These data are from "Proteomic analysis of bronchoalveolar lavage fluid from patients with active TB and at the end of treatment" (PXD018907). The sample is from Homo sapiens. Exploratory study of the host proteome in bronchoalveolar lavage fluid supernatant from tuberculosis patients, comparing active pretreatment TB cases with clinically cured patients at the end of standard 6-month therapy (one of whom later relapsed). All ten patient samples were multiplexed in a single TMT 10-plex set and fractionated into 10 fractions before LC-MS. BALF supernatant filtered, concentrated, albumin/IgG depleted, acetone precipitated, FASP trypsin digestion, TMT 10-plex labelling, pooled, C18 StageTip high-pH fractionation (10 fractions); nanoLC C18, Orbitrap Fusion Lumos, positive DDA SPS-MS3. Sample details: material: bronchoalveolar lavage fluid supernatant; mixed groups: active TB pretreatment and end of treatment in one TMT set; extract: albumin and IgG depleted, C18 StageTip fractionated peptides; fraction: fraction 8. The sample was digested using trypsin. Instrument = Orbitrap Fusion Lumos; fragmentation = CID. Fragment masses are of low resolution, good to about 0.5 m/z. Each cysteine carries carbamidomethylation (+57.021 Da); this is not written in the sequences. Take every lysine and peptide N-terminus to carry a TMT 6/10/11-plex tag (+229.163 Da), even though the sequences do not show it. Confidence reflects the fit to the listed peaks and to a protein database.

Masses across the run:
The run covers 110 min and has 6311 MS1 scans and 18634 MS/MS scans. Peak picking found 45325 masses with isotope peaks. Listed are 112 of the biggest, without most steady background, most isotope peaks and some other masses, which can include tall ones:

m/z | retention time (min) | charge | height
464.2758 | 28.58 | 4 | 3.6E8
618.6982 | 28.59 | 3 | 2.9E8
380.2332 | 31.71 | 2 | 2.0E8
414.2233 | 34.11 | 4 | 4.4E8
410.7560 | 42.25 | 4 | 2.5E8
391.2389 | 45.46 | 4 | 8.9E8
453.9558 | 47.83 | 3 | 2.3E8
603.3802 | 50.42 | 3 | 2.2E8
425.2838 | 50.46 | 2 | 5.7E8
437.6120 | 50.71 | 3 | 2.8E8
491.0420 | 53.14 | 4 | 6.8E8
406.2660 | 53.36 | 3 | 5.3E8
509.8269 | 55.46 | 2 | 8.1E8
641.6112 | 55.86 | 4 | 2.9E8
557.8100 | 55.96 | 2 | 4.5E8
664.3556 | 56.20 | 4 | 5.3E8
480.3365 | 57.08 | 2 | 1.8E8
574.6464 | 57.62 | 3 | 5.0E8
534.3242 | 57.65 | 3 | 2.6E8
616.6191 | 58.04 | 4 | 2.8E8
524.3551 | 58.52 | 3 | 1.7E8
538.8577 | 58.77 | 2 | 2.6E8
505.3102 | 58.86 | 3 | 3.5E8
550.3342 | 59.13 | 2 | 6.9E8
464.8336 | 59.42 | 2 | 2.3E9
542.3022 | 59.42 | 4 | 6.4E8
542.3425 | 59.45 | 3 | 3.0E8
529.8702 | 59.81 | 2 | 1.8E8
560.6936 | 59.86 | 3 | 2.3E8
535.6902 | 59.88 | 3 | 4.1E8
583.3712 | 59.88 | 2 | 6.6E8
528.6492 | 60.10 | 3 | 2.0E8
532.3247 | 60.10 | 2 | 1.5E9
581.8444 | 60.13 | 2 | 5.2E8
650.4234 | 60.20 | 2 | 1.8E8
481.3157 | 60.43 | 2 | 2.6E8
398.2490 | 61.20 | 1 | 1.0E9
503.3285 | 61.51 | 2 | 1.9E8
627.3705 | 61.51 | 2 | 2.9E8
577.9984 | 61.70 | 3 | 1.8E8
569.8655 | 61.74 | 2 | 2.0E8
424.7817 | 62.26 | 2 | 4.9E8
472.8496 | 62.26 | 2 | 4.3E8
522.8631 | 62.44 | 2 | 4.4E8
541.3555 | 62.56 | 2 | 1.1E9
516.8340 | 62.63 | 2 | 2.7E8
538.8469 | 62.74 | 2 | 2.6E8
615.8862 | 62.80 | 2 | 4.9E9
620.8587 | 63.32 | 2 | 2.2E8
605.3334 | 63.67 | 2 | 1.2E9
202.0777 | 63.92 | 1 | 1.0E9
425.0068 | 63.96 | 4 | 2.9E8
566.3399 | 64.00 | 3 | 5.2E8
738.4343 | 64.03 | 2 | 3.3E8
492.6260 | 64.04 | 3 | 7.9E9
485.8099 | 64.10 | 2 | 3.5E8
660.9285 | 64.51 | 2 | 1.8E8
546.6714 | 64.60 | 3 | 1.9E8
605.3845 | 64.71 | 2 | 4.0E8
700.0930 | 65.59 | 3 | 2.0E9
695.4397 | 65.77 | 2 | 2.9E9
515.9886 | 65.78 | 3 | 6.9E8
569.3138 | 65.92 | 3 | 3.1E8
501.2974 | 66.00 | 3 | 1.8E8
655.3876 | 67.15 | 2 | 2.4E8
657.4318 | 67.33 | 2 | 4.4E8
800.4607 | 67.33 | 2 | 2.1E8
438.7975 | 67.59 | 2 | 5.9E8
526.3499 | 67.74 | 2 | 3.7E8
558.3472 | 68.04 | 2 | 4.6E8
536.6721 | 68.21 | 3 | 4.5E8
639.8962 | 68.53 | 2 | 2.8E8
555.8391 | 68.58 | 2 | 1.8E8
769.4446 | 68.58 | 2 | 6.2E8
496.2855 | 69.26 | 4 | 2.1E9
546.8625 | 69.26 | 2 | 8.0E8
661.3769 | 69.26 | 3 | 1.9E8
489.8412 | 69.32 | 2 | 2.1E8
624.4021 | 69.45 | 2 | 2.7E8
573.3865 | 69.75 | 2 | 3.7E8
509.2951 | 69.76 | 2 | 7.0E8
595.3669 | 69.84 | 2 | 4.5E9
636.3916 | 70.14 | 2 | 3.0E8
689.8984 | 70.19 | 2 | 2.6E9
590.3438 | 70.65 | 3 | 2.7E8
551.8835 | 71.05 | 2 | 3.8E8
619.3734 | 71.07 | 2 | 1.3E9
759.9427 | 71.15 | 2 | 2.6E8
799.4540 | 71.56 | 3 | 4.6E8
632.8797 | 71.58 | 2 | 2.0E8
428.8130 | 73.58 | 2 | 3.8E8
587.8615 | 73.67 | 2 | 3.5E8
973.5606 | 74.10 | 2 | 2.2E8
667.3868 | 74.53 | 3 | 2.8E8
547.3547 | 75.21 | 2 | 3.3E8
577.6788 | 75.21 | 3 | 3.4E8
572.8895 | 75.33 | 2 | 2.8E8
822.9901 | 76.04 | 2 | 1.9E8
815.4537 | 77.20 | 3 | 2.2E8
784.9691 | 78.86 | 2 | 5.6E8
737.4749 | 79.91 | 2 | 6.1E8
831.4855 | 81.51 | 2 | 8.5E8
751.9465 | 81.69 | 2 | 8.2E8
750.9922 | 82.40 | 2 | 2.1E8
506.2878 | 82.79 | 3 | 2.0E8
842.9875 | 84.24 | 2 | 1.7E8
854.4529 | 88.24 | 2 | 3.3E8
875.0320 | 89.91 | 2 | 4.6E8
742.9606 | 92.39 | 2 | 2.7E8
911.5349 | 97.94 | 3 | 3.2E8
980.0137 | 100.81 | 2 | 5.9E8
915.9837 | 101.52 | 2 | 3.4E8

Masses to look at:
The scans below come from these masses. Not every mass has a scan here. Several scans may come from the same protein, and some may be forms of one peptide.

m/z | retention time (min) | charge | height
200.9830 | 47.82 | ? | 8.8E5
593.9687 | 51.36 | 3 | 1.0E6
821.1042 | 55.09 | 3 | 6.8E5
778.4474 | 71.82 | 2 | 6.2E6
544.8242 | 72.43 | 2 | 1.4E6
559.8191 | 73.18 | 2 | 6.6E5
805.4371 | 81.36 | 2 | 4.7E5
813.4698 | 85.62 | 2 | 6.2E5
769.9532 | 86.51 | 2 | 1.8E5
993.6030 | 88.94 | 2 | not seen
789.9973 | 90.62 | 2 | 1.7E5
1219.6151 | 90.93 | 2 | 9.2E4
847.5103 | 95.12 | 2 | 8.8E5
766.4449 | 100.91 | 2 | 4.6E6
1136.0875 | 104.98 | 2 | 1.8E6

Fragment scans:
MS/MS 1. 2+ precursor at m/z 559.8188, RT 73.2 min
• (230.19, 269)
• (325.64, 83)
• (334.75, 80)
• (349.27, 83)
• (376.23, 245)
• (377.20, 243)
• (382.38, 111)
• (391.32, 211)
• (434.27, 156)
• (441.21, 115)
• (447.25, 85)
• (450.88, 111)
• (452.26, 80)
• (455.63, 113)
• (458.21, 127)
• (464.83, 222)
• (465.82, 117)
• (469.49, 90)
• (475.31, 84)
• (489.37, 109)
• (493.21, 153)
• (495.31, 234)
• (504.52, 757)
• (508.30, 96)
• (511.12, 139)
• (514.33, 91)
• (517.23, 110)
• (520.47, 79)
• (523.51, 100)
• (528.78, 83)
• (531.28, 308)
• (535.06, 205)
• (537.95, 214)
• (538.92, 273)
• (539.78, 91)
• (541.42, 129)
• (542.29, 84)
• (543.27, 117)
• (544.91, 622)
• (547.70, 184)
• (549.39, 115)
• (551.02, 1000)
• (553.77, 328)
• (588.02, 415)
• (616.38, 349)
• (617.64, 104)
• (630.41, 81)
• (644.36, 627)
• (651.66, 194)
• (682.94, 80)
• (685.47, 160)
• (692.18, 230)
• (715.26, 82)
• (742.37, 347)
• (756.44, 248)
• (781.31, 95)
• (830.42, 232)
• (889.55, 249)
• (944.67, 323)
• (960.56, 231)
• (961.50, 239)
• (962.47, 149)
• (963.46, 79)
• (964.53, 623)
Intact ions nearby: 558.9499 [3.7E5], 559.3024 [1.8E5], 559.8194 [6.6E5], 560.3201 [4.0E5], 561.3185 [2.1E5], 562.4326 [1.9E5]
Proposed sequence: FGPIWNR
ID confidence: 99%
Source protein: Glucose-6-phosphate 1-dehydrogenase (G6PD, P11413)
Assigned peaks:
551.02	precursor-H2O 2+
644.36	b4
742.37	y6
531.28	b3
377.20	b1
830.42	b5
685.47	y5
434.27	b2
458.21	y3-NH3
475.31	y3
349.27	a1

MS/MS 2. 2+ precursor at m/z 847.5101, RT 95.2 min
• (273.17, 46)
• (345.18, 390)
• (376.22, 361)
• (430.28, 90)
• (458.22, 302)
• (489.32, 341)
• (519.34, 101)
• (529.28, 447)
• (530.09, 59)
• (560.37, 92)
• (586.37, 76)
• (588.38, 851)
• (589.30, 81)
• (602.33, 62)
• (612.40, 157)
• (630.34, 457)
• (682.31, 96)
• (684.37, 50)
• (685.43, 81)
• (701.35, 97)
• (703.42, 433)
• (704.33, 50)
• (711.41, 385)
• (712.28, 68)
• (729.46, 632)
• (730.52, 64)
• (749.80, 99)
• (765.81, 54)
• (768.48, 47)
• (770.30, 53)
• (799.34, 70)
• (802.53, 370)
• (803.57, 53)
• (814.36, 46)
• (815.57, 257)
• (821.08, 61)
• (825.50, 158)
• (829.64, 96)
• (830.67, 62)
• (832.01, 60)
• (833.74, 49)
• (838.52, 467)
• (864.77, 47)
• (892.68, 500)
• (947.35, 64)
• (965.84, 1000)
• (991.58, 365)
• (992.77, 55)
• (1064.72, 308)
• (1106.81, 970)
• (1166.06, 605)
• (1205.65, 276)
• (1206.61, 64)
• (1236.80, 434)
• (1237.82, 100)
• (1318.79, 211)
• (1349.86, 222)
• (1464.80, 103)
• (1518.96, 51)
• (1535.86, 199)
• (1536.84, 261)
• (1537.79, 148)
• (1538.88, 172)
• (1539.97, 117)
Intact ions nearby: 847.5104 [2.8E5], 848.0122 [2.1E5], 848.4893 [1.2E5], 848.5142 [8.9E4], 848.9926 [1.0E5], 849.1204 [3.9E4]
Proposed sequence: DLATVYVDVLK
ID confidence: 99%
Source protein: Apolipoprotein A-I (APOA1, P02647)
Assigned peaks:
588.38	y3
729.46	b5
838.52	precursor-H2O 2+
630.34	b4
529.28	b3
1236.80	y9
703.42	y4
345.18	b1
711.41	b5-H2O
802.53	y5
991.58	b7
376.22	y1
489.32	y2
1064.72	y7
458.22	b2
1205.65	b9
1349.86	y10
1318.79	b10
612.40	b4-H2O
1237.82	y9 13C
430.28	a2
589.30	y3 13C
685.43	y4-H2O
712.28	b5-H2O 13C
1206.61	b9 13C
730.52	b5 13C
602.33	a4
530.09	b3 13C
992.77	b7 13C
803.57	y5 13C
704.33	y4 13C

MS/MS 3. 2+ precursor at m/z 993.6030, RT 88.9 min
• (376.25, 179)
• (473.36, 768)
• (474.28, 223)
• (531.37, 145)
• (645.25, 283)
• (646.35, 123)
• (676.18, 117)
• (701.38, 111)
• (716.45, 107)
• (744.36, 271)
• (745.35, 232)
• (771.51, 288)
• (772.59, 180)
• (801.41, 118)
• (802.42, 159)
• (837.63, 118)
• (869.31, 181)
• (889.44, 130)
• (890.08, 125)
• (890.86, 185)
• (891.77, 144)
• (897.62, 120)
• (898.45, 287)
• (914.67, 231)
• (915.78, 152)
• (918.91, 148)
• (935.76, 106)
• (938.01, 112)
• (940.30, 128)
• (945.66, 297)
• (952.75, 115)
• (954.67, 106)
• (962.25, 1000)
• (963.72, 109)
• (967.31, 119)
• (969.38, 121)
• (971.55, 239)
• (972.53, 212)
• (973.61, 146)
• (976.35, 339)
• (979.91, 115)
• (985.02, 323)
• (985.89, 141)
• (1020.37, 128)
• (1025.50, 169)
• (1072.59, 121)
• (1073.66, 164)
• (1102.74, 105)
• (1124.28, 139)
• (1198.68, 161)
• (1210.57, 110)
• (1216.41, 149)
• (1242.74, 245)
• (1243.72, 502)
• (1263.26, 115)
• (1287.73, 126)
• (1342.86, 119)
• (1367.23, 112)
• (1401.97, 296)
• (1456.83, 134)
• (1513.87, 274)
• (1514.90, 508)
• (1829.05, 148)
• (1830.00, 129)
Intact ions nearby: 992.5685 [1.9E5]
Proposed sequence: STINVGLTSIANLPK
ID confidence: 99%
Source protein: Acidic leucine-rich nuclear phosphoprotein 32 family member A (ANP32A, P39687)
Assigned peaks:
473.36	y2
771.51	y5
645.25	b4
1513.87	b13
744.36	b5
1242.74	y10
971.55	y7
914.67	b7
474.28	y2 13C
772.59	y5 13C
376.25	y1
1198.68	b10-NH3
915.78	b7 13C
531.37	b3
646.35	b4 13C
1072.59	y8
801.41	b6
716.45	a5
1102.74	b9

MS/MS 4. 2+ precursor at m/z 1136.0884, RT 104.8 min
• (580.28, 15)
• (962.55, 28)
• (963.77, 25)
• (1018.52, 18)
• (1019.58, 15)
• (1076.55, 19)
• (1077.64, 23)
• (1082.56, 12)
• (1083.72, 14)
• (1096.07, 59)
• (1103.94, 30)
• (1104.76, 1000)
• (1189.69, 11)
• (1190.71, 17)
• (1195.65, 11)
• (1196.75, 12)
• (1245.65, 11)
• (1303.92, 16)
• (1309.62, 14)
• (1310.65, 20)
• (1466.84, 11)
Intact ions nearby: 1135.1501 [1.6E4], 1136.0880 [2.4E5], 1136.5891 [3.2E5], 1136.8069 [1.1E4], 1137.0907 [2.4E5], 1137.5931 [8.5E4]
Proposed sequence: VENSM[Oxidation]YIINPWVYLER
ID confidence: 90%
Source protein: Protein LEG1 homolog (LEG1, Q6P5S2)
Assigned peaks:
962.55	y7
1082.56	b7
1195.65	b8

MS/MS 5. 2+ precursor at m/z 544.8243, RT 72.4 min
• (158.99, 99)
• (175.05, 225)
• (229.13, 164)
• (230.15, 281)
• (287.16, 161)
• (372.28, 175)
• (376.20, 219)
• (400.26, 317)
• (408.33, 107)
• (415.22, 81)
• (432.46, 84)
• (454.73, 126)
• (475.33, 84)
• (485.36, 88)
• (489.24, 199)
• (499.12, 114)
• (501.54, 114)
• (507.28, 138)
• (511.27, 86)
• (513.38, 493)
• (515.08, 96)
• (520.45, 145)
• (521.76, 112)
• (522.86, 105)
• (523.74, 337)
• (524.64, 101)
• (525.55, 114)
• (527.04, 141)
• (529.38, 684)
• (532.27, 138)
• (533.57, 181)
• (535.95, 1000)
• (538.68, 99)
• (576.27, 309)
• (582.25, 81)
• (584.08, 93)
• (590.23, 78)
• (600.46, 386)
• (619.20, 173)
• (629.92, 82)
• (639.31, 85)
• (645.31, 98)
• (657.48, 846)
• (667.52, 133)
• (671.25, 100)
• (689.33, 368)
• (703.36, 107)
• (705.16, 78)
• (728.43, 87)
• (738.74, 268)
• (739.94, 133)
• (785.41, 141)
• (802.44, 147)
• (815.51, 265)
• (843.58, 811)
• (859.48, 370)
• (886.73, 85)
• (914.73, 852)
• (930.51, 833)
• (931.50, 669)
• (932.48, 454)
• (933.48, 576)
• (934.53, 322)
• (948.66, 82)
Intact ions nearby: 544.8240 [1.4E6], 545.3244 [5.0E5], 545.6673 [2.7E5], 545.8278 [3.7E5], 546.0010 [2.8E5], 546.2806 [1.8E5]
Proposed sequence: GLLSGWAR
ID confidence: 99%
Source protein: Vitamin K-dependent protein Z (PROZ, P22891)
Assigned peaks:
535.95	precursor-H2O 2+
914.73	b7
657.48	b5
843.58	b6
513.38	b3
600.46	b4
689.33	y6
400.26	b2
576.27	y5
175.05	y1
489.24	y4
372.28	a2
229.13	y2-NH3
287.16	b1
802.44	y7
785.41	y7-NH3
158.99	Imm-W
485.36	a3
639.31	b5-H2O
432.46	y3
415.22	y3-NH3

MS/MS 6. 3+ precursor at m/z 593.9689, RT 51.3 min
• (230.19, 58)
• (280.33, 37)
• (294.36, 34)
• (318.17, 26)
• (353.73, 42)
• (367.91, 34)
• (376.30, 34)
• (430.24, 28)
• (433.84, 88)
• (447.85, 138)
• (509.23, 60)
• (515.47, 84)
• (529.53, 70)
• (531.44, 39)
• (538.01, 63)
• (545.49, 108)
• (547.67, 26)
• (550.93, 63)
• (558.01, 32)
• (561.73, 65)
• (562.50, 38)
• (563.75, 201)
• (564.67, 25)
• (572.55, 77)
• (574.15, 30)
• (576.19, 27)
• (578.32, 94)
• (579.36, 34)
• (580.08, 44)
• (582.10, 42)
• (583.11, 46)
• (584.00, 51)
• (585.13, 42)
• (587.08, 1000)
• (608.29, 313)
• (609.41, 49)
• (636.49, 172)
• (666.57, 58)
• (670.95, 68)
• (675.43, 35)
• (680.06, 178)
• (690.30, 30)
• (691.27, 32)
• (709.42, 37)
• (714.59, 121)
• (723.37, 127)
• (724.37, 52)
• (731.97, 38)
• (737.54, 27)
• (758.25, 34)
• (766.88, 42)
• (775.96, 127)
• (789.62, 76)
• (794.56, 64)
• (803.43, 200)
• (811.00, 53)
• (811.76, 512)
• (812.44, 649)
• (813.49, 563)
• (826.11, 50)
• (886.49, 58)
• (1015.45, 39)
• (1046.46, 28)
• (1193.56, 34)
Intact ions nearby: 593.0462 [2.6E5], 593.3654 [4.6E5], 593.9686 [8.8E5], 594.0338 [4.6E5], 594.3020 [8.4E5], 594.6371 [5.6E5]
Proposed sequence: KFCYDVSSCR
ID confidence: 99%
Source protein: Protein LEG1 homolog (LEG1, Q6P5S2)
Assigned peaks:
587.08	b5 2+
608.29	y5
803.43	b9 2+
680.06	b7 2+
636.49	b6 2+
447.85	b3 2+
723.37	y6 or b8 2+
714.59	b8-H2O 2+
509.23	y4
886.49	y7
609.41	y5 13C
1193.56	y9
1046.46	y8
318.17	y2-NH3

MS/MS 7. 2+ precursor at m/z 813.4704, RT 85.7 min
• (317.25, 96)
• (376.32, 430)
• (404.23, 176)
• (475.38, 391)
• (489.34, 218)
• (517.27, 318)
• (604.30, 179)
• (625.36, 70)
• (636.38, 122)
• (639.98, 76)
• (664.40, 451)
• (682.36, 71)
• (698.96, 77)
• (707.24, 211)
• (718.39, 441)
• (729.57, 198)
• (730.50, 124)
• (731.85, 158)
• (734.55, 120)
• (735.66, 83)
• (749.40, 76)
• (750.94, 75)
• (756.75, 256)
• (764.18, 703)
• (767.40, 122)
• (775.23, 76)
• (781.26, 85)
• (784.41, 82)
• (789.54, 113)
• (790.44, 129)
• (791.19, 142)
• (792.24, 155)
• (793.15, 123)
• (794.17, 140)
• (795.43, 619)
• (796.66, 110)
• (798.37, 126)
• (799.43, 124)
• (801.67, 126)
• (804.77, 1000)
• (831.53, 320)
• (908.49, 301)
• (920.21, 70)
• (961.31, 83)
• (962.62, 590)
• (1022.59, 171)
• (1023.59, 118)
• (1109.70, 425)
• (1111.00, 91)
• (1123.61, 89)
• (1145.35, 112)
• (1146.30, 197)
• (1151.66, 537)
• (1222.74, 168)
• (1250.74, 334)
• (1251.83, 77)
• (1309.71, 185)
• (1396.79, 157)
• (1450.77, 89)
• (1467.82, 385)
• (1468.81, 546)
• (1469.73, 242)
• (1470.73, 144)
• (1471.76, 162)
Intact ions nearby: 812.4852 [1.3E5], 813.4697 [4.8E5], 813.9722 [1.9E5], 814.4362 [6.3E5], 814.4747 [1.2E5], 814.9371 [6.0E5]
Proposed sequence: SSLFMLNEVK
ID confidence: 99%
Source protein: Kininogen-1 (KNG1, P01042)
Assigned peaks:
804.77	precursor-H2O 2+
795.43	b5
962.62	y6
1151.66	b8
664.40	b4
718.39	y4
376.32	y1
1109.70	y7
475.38	y2
1250.74	b9
831.53	y5
517.27	b3
908.49	b6
489.34	a3
1309.71	y9
604.30	y3
404.23	b2
1022.59	b7
1222.74	y8
767.40	a5
636.38	a4
1023.59	b7 13C
317.25	b1
1123.61	a8
1251.83	b9 13C

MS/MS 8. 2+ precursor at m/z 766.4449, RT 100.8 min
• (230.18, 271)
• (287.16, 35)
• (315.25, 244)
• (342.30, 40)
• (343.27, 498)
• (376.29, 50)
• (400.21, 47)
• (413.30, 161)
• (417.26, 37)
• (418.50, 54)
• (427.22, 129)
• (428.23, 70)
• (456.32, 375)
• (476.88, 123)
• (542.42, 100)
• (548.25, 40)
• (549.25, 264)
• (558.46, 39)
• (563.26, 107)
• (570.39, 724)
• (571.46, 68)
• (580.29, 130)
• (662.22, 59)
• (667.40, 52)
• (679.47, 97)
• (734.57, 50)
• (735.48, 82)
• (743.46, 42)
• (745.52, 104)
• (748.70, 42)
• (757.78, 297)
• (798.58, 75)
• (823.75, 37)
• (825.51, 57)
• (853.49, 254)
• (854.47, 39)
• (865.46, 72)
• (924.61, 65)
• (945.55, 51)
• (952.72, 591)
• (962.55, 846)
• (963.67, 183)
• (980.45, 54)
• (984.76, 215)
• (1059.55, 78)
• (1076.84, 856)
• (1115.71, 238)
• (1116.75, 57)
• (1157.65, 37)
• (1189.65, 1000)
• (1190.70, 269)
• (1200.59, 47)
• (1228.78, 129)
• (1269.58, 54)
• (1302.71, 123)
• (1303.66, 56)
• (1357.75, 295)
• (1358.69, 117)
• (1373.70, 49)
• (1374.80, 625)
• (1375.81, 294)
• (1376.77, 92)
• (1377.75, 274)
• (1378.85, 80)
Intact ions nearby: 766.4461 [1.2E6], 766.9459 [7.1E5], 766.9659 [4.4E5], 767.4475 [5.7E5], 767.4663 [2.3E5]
Compared with scan 4, the neutral mass is about 739.29 Da lighter. Recurring here: that scan's y7. Shifted by that mass: scan 4's b7 to 343.27 (b1 here), b8 to 456.32 (b2 here).
Proposed sequence: IINPWVYLER
ID confidence: 99%
Source protein: Protein LEG1 homolog (LEG1, Q6P5S2)
Assigned peaks:
1189.65	y9
962.55	y7
570.39	b3
952.72	b6
343.27	b1
456.32	b2
757.78	precursor-H2O 2+
1357.75	b9
1190.70	y9 13C
853.49	b5
315.25	a1
1115.71	b7
963.67	y7 13C
580.29	y4
1228.78	b8
1358.69	b9 13C
563.26	y4-NH3
542.42	a3
679.47	y5
1059.55	y8-NH3
865.46	y6
571.46	b3 13C
924.61	a6
825.51	a5
1116.75	b7 13C
667.40	b4
945.55	y7-NH3
400.21	y3-NH3
854.47	b5 13C
417.26	y3
287.16	y2-NH3

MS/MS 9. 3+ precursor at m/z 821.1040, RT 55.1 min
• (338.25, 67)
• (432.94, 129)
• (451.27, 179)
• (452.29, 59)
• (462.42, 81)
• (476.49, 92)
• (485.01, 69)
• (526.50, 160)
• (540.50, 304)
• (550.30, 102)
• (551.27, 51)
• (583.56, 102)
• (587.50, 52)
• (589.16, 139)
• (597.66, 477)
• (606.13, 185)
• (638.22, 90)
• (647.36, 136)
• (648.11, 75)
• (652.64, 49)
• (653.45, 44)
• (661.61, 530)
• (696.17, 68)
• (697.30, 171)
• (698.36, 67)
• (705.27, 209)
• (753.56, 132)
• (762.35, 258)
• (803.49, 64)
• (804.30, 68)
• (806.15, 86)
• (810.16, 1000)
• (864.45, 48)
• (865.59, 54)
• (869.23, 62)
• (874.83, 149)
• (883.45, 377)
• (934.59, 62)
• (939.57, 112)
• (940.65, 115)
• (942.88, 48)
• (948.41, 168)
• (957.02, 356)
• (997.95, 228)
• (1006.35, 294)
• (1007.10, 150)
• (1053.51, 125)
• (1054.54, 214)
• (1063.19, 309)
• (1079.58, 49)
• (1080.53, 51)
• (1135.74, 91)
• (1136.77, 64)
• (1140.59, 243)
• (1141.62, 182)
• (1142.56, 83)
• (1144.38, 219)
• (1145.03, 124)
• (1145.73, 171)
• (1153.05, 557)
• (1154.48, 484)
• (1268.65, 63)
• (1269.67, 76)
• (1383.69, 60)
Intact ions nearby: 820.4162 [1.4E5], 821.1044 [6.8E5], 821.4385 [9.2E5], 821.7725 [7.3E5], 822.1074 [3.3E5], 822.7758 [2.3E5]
Proposed sequence: KYNSQNQSNNQFVLYR
ID confidence: 99%
Source protein: Kininogen-1 (KNG1, P01042)
Assigned peaks:
810.16	b10-H2O 2+
661.61	b7 2+
597.66	b6 2+
883.45	b11 2+
540.50	b5 2+
1006.35	b13 2+
762.35	b9 2+
1140.59	y9
1144.38	b15 2+
705.27	b8 2+
1141.62	y9 13C
451.27	y3
697.30	y5
432.94	b3 2+
1053.51	y8
939.57	y7
550.30	y4
476.49	b4 2+
698.36	y5 13C
338.25	y2
1268.65	y10
934.59	b4-NH3
452.29	y3 13C
587.50	b1
1079.58	b5
864.45	b3

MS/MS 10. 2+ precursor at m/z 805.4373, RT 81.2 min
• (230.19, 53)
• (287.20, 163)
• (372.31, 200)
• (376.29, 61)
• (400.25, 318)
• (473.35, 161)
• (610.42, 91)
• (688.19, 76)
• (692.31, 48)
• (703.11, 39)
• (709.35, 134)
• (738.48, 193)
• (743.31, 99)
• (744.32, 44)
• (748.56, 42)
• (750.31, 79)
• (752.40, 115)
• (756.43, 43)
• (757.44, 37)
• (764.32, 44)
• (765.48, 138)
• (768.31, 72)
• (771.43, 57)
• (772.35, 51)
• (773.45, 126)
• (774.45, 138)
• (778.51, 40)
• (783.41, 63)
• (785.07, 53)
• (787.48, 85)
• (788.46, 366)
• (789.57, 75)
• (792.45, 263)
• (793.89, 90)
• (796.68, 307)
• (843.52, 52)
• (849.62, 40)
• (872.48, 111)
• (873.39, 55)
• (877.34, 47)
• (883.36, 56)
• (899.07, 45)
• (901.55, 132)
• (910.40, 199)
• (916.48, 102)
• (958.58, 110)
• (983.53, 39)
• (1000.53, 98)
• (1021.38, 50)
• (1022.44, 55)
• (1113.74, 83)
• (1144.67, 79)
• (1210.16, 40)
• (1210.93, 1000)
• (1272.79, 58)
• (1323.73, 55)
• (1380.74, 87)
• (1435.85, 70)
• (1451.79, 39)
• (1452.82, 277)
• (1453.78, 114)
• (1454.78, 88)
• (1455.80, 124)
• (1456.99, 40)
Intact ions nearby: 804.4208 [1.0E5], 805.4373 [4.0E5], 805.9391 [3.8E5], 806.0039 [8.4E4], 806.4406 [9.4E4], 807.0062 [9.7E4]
Proposed sequence: GLPLQYGWQYR
ID confidence: 99%
Source protein: Protein LEG1 homolog (LEG1, Q6P5S2)
Assigned peaks:
400.25	b2
796.68	precursor-H2O 2+
372.31	a2
738.48	b5
287.20	b1
709.35	y5
901.55	b6
872.48	y6
958.58	b7
1000.53	y7
610.42	b4
1113.74	y8
1144.67	b8
1435.85	b10
1272.79	b9
1323.73	y10
873.39	y6 13C
692.31	y5-NH3
983.53	y7-NH3

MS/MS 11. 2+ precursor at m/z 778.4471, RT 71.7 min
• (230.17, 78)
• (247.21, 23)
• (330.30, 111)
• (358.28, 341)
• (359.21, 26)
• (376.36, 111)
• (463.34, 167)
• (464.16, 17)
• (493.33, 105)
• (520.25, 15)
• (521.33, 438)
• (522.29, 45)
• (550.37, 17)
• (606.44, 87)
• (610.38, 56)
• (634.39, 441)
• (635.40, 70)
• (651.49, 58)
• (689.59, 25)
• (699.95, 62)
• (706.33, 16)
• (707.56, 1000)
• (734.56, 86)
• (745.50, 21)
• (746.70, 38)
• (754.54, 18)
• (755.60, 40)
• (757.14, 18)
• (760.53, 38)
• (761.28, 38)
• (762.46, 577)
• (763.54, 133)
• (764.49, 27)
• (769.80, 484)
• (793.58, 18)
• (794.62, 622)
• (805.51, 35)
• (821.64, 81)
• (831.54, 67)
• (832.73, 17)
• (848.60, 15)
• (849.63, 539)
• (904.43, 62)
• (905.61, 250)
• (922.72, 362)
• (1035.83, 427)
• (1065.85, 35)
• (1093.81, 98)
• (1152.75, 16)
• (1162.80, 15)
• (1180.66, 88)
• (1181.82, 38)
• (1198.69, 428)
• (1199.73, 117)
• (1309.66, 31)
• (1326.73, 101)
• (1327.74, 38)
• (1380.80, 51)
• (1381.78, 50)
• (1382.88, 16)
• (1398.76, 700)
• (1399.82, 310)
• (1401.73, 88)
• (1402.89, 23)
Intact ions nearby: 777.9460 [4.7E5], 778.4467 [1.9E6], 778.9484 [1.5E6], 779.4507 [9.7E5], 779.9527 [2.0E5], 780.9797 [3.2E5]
Proposed sequence: QYLQSPFSK
ID confidence: 99%
Source protein: Protein LEG1 homolog (LEG1, Q6P5S2)
Assigned peaks:
707.56	y4
794.62	y5
762.46	b4
849.63	b5
769.80	precursor-H2O 2+
634.39	b3
521.33	b2
1198.69	y8
1035.83	y7
922.72	y6
358.28	b1
905.61	y6-NH3
463.34	y2
763.54	b4 13C
1199.73	y8 13C
376.36	y1
330.30	a1
493.33	a2
1093.81	b7
1180.66	b8
606.44	a3
734.56	a4
821.64	a5
635.40	b3 13C
831.54	b5-H2O
904.43	y6-H2O
610.38	y3
522.29	b2 13C
1181.82	b8 13C
359.21	b1 13C
689.59	y4-H2O
745.50	b4-NH3
464.16	y2 13C
832.73	b5-H2O 13C

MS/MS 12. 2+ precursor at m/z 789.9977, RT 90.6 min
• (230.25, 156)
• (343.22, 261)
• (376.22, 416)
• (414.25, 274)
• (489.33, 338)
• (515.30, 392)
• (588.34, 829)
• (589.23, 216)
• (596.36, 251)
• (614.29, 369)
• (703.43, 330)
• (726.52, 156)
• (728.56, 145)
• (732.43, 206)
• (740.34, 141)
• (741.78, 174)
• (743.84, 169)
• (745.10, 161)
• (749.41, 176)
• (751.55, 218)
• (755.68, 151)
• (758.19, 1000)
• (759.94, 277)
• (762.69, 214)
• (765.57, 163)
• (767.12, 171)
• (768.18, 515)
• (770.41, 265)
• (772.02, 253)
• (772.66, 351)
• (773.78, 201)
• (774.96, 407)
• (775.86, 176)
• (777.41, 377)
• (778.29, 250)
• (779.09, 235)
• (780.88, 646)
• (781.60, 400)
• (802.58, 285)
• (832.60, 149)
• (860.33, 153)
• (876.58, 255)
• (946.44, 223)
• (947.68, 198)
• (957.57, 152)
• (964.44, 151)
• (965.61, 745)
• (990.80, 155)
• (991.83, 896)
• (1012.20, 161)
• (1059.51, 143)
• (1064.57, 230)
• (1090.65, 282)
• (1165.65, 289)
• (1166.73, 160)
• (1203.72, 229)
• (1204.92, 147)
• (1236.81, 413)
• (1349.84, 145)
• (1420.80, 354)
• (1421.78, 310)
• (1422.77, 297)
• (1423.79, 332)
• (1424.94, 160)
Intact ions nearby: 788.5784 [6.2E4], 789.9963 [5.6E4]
Against scan 2, the neutral mass is about 115.02 Da lighter. Recurring here: scan 2's y1, y2, y3, y4, y5, y7 and y9. Shifted by that mass: scan 2's b2 to 343.22 (b1 here), b3 to 414.25 (b2 here), b4 to 515.30 (b3 here), b5 to 614.29 (b4 here), b7 to 876.58 (b6 here).
Proposed sequence: LATVYVDVLK
ID confidence: 99%
Source protein: Apolipoprotein A-I (APOA1, P02647)
Assigned peaks:
588.34	y3
965.61	y6
780.88	precursor-H2O 2+
376.22	y1
1236.81	y9
515.30	b3
777.41	b5
614.29	b4
489.33	y2
703.43	y4
1165.65	y8
802.58	y5
1090.65	b8
414.25	b2
343.22	b1
876.58	b6
596.36	b4-H2O
1064.57	y7
1203.72	b9
589.23	y3 13C
749.41	a5
1166.73	y8 13C
1204.92	b9 13C

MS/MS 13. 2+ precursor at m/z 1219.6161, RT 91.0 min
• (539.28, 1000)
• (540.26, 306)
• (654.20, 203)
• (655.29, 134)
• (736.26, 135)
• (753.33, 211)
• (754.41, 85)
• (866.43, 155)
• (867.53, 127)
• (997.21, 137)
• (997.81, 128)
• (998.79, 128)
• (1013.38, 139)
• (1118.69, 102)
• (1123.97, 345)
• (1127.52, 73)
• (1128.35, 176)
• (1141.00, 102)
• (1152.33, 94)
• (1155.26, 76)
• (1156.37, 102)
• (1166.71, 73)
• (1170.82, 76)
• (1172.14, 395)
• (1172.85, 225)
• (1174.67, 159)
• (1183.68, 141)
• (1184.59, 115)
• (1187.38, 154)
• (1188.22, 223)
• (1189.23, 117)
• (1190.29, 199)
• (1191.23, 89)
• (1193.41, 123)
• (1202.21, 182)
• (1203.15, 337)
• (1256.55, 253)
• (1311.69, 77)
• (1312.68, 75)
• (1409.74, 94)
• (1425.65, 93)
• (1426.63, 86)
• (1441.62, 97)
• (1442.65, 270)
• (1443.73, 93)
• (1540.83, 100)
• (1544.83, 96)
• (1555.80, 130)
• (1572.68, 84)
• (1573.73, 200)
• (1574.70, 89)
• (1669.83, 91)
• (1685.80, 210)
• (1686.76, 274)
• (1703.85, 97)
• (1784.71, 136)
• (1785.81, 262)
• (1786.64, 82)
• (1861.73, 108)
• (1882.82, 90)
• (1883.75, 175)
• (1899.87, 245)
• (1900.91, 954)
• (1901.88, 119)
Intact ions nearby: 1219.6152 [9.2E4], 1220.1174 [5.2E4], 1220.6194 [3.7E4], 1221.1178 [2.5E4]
Proposed sequence: FNSGTYNNQWMIVDYK
ID confidence: 99%
Source protein: Putative phospholipase B-like 2 (PLBD2, Q8NHP8)
Assigned peaks:
539.28	y2
540.26	y2 13C
1785.81	y12-H2O
1899.87	b14
753.33	y4
1685.80	b12 or y11-NH3
654.20	y3
866.43	y5
1183.68	y7
1013.38	b7
1784.71	b13
736.26	b5
1184.59	y7 13C
1441.62	b10
1425.65	y9
1882.82	b14-NH3
1426.63	y9 13C
754.41	y4 13C
1572.68	b11
1786.64	y12-H2O 13C
1311.69	y8
1312.68	y8 13C
1127.52	b8
1166.71	y7-NH3

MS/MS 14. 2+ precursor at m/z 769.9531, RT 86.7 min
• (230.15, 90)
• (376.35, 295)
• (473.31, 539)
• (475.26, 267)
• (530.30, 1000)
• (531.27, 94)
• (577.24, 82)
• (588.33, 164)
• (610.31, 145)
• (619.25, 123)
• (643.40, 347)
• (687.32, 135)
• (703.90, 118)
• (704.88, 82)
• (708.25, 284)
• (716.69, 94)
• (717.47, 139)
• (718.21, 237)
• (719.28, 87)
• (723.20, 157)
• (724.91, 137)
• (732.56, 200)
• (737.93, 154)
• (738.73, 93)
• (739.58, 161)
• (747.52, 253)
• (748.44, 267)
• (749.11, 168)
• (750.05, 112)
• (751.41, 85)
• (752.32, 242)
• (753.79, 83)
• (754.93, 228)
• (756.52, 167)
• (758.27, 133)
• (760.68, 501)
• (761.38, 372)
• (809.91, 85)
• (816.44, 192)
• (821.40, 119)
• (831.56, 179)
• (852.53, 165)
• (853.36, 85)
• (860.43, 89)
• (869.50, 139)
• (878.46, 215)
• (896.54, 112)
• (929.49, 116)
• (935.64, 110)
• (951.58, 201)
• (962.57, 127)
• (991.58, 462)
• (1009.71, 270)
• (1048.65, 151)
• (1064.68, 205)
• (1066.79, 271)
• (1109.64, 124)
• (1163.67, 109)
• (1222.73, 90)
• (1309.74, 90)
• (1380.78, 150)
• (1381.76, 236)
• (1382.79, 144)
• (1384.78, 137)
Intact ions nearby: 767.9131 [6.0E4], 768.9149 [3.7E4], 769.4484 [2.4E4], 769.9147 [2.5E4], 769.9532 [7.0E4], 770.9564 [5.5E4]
Relative to scan 7, the neutral mass is about 87.03 Da lighter. Shared peaks include that scan's y1, y2, y5, y6, y7 and y8. Moved by the same mass: scan 7's b4 to 577.24 (b3 here), b5 to 708.25 (b4 here), b6 to 821.40 (b5 here), b7 to 935.64 (b6 here), b8 to 1064.68 (b7 here).
Proposed sequence: SLFMLNEVK
ID confidence: 99%
Source protein: Kininogen-1 (KNG1, P01042)
Assigned peaks:
760.68	precursor-H2O 2+
376.35	y1
708.25	b4
475.26	y2
1064.68	b7
831.56	y5
962.57	y6
1109.64	y7
821.40	b5
935.64	b6
1163.67	b8
1222.73	y8
577.24	b3

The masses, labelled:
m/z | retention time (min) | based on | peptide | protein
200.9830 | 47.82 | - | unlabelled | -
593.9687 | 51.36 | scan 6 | KFCYDVSSCR | LEG1
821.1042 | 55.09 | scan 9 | KYNSQNQSNNQFVLYR | KNG1
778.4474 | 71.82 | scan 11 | QYLQSPFSK | LEG1
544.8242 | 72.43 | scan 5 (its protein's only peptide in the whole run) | GLLSGWAR | PROZ (rests on one peptide)
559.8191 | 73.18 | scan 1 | FGPIWNR | G6PD
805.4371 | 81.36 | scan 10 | GLPLQYGWQYR | LEG1
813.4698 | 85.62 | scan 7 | SSLFMLNEVK | KNG1
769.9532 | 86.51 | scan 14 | SLFMLNEVK | KNG1
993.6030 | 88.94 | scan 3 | STINVGLTSIANLPK | ANP32A
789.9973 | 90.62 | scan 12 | LATVYVDVLK | APOA1
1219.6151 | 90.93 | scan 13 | FNSGTYNNQWMIVDYK | PLBD2
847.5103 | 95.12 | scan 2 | DLATVYVDVLK | APOA1
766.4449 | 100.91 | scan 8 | IINPWVYLER | LEG1
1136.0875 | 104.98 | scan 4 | VENSM[Oxidation]YIINPWVYLER | LEG1

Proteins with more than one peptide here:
- Scans 2 and 12: 2 peptides of Apolipoprotein A-I (APOA1, P02647). These scans cover residues 37-47 of its 267 residues.
- Scans 4, 6, 8, 10 and 11: 5 peptides of Protein LEG1 homolog (LEG1, Q6P5S2). These scans cover residues 45-60, 89-99, 167-176 and 191-199 of its 330 residues.
- Scans 7, 9 and 14: 3 peptides of Kininogen-1 (KNG1, P01042). These scans cover residues 43-58 and 174-183 of its 644 residues.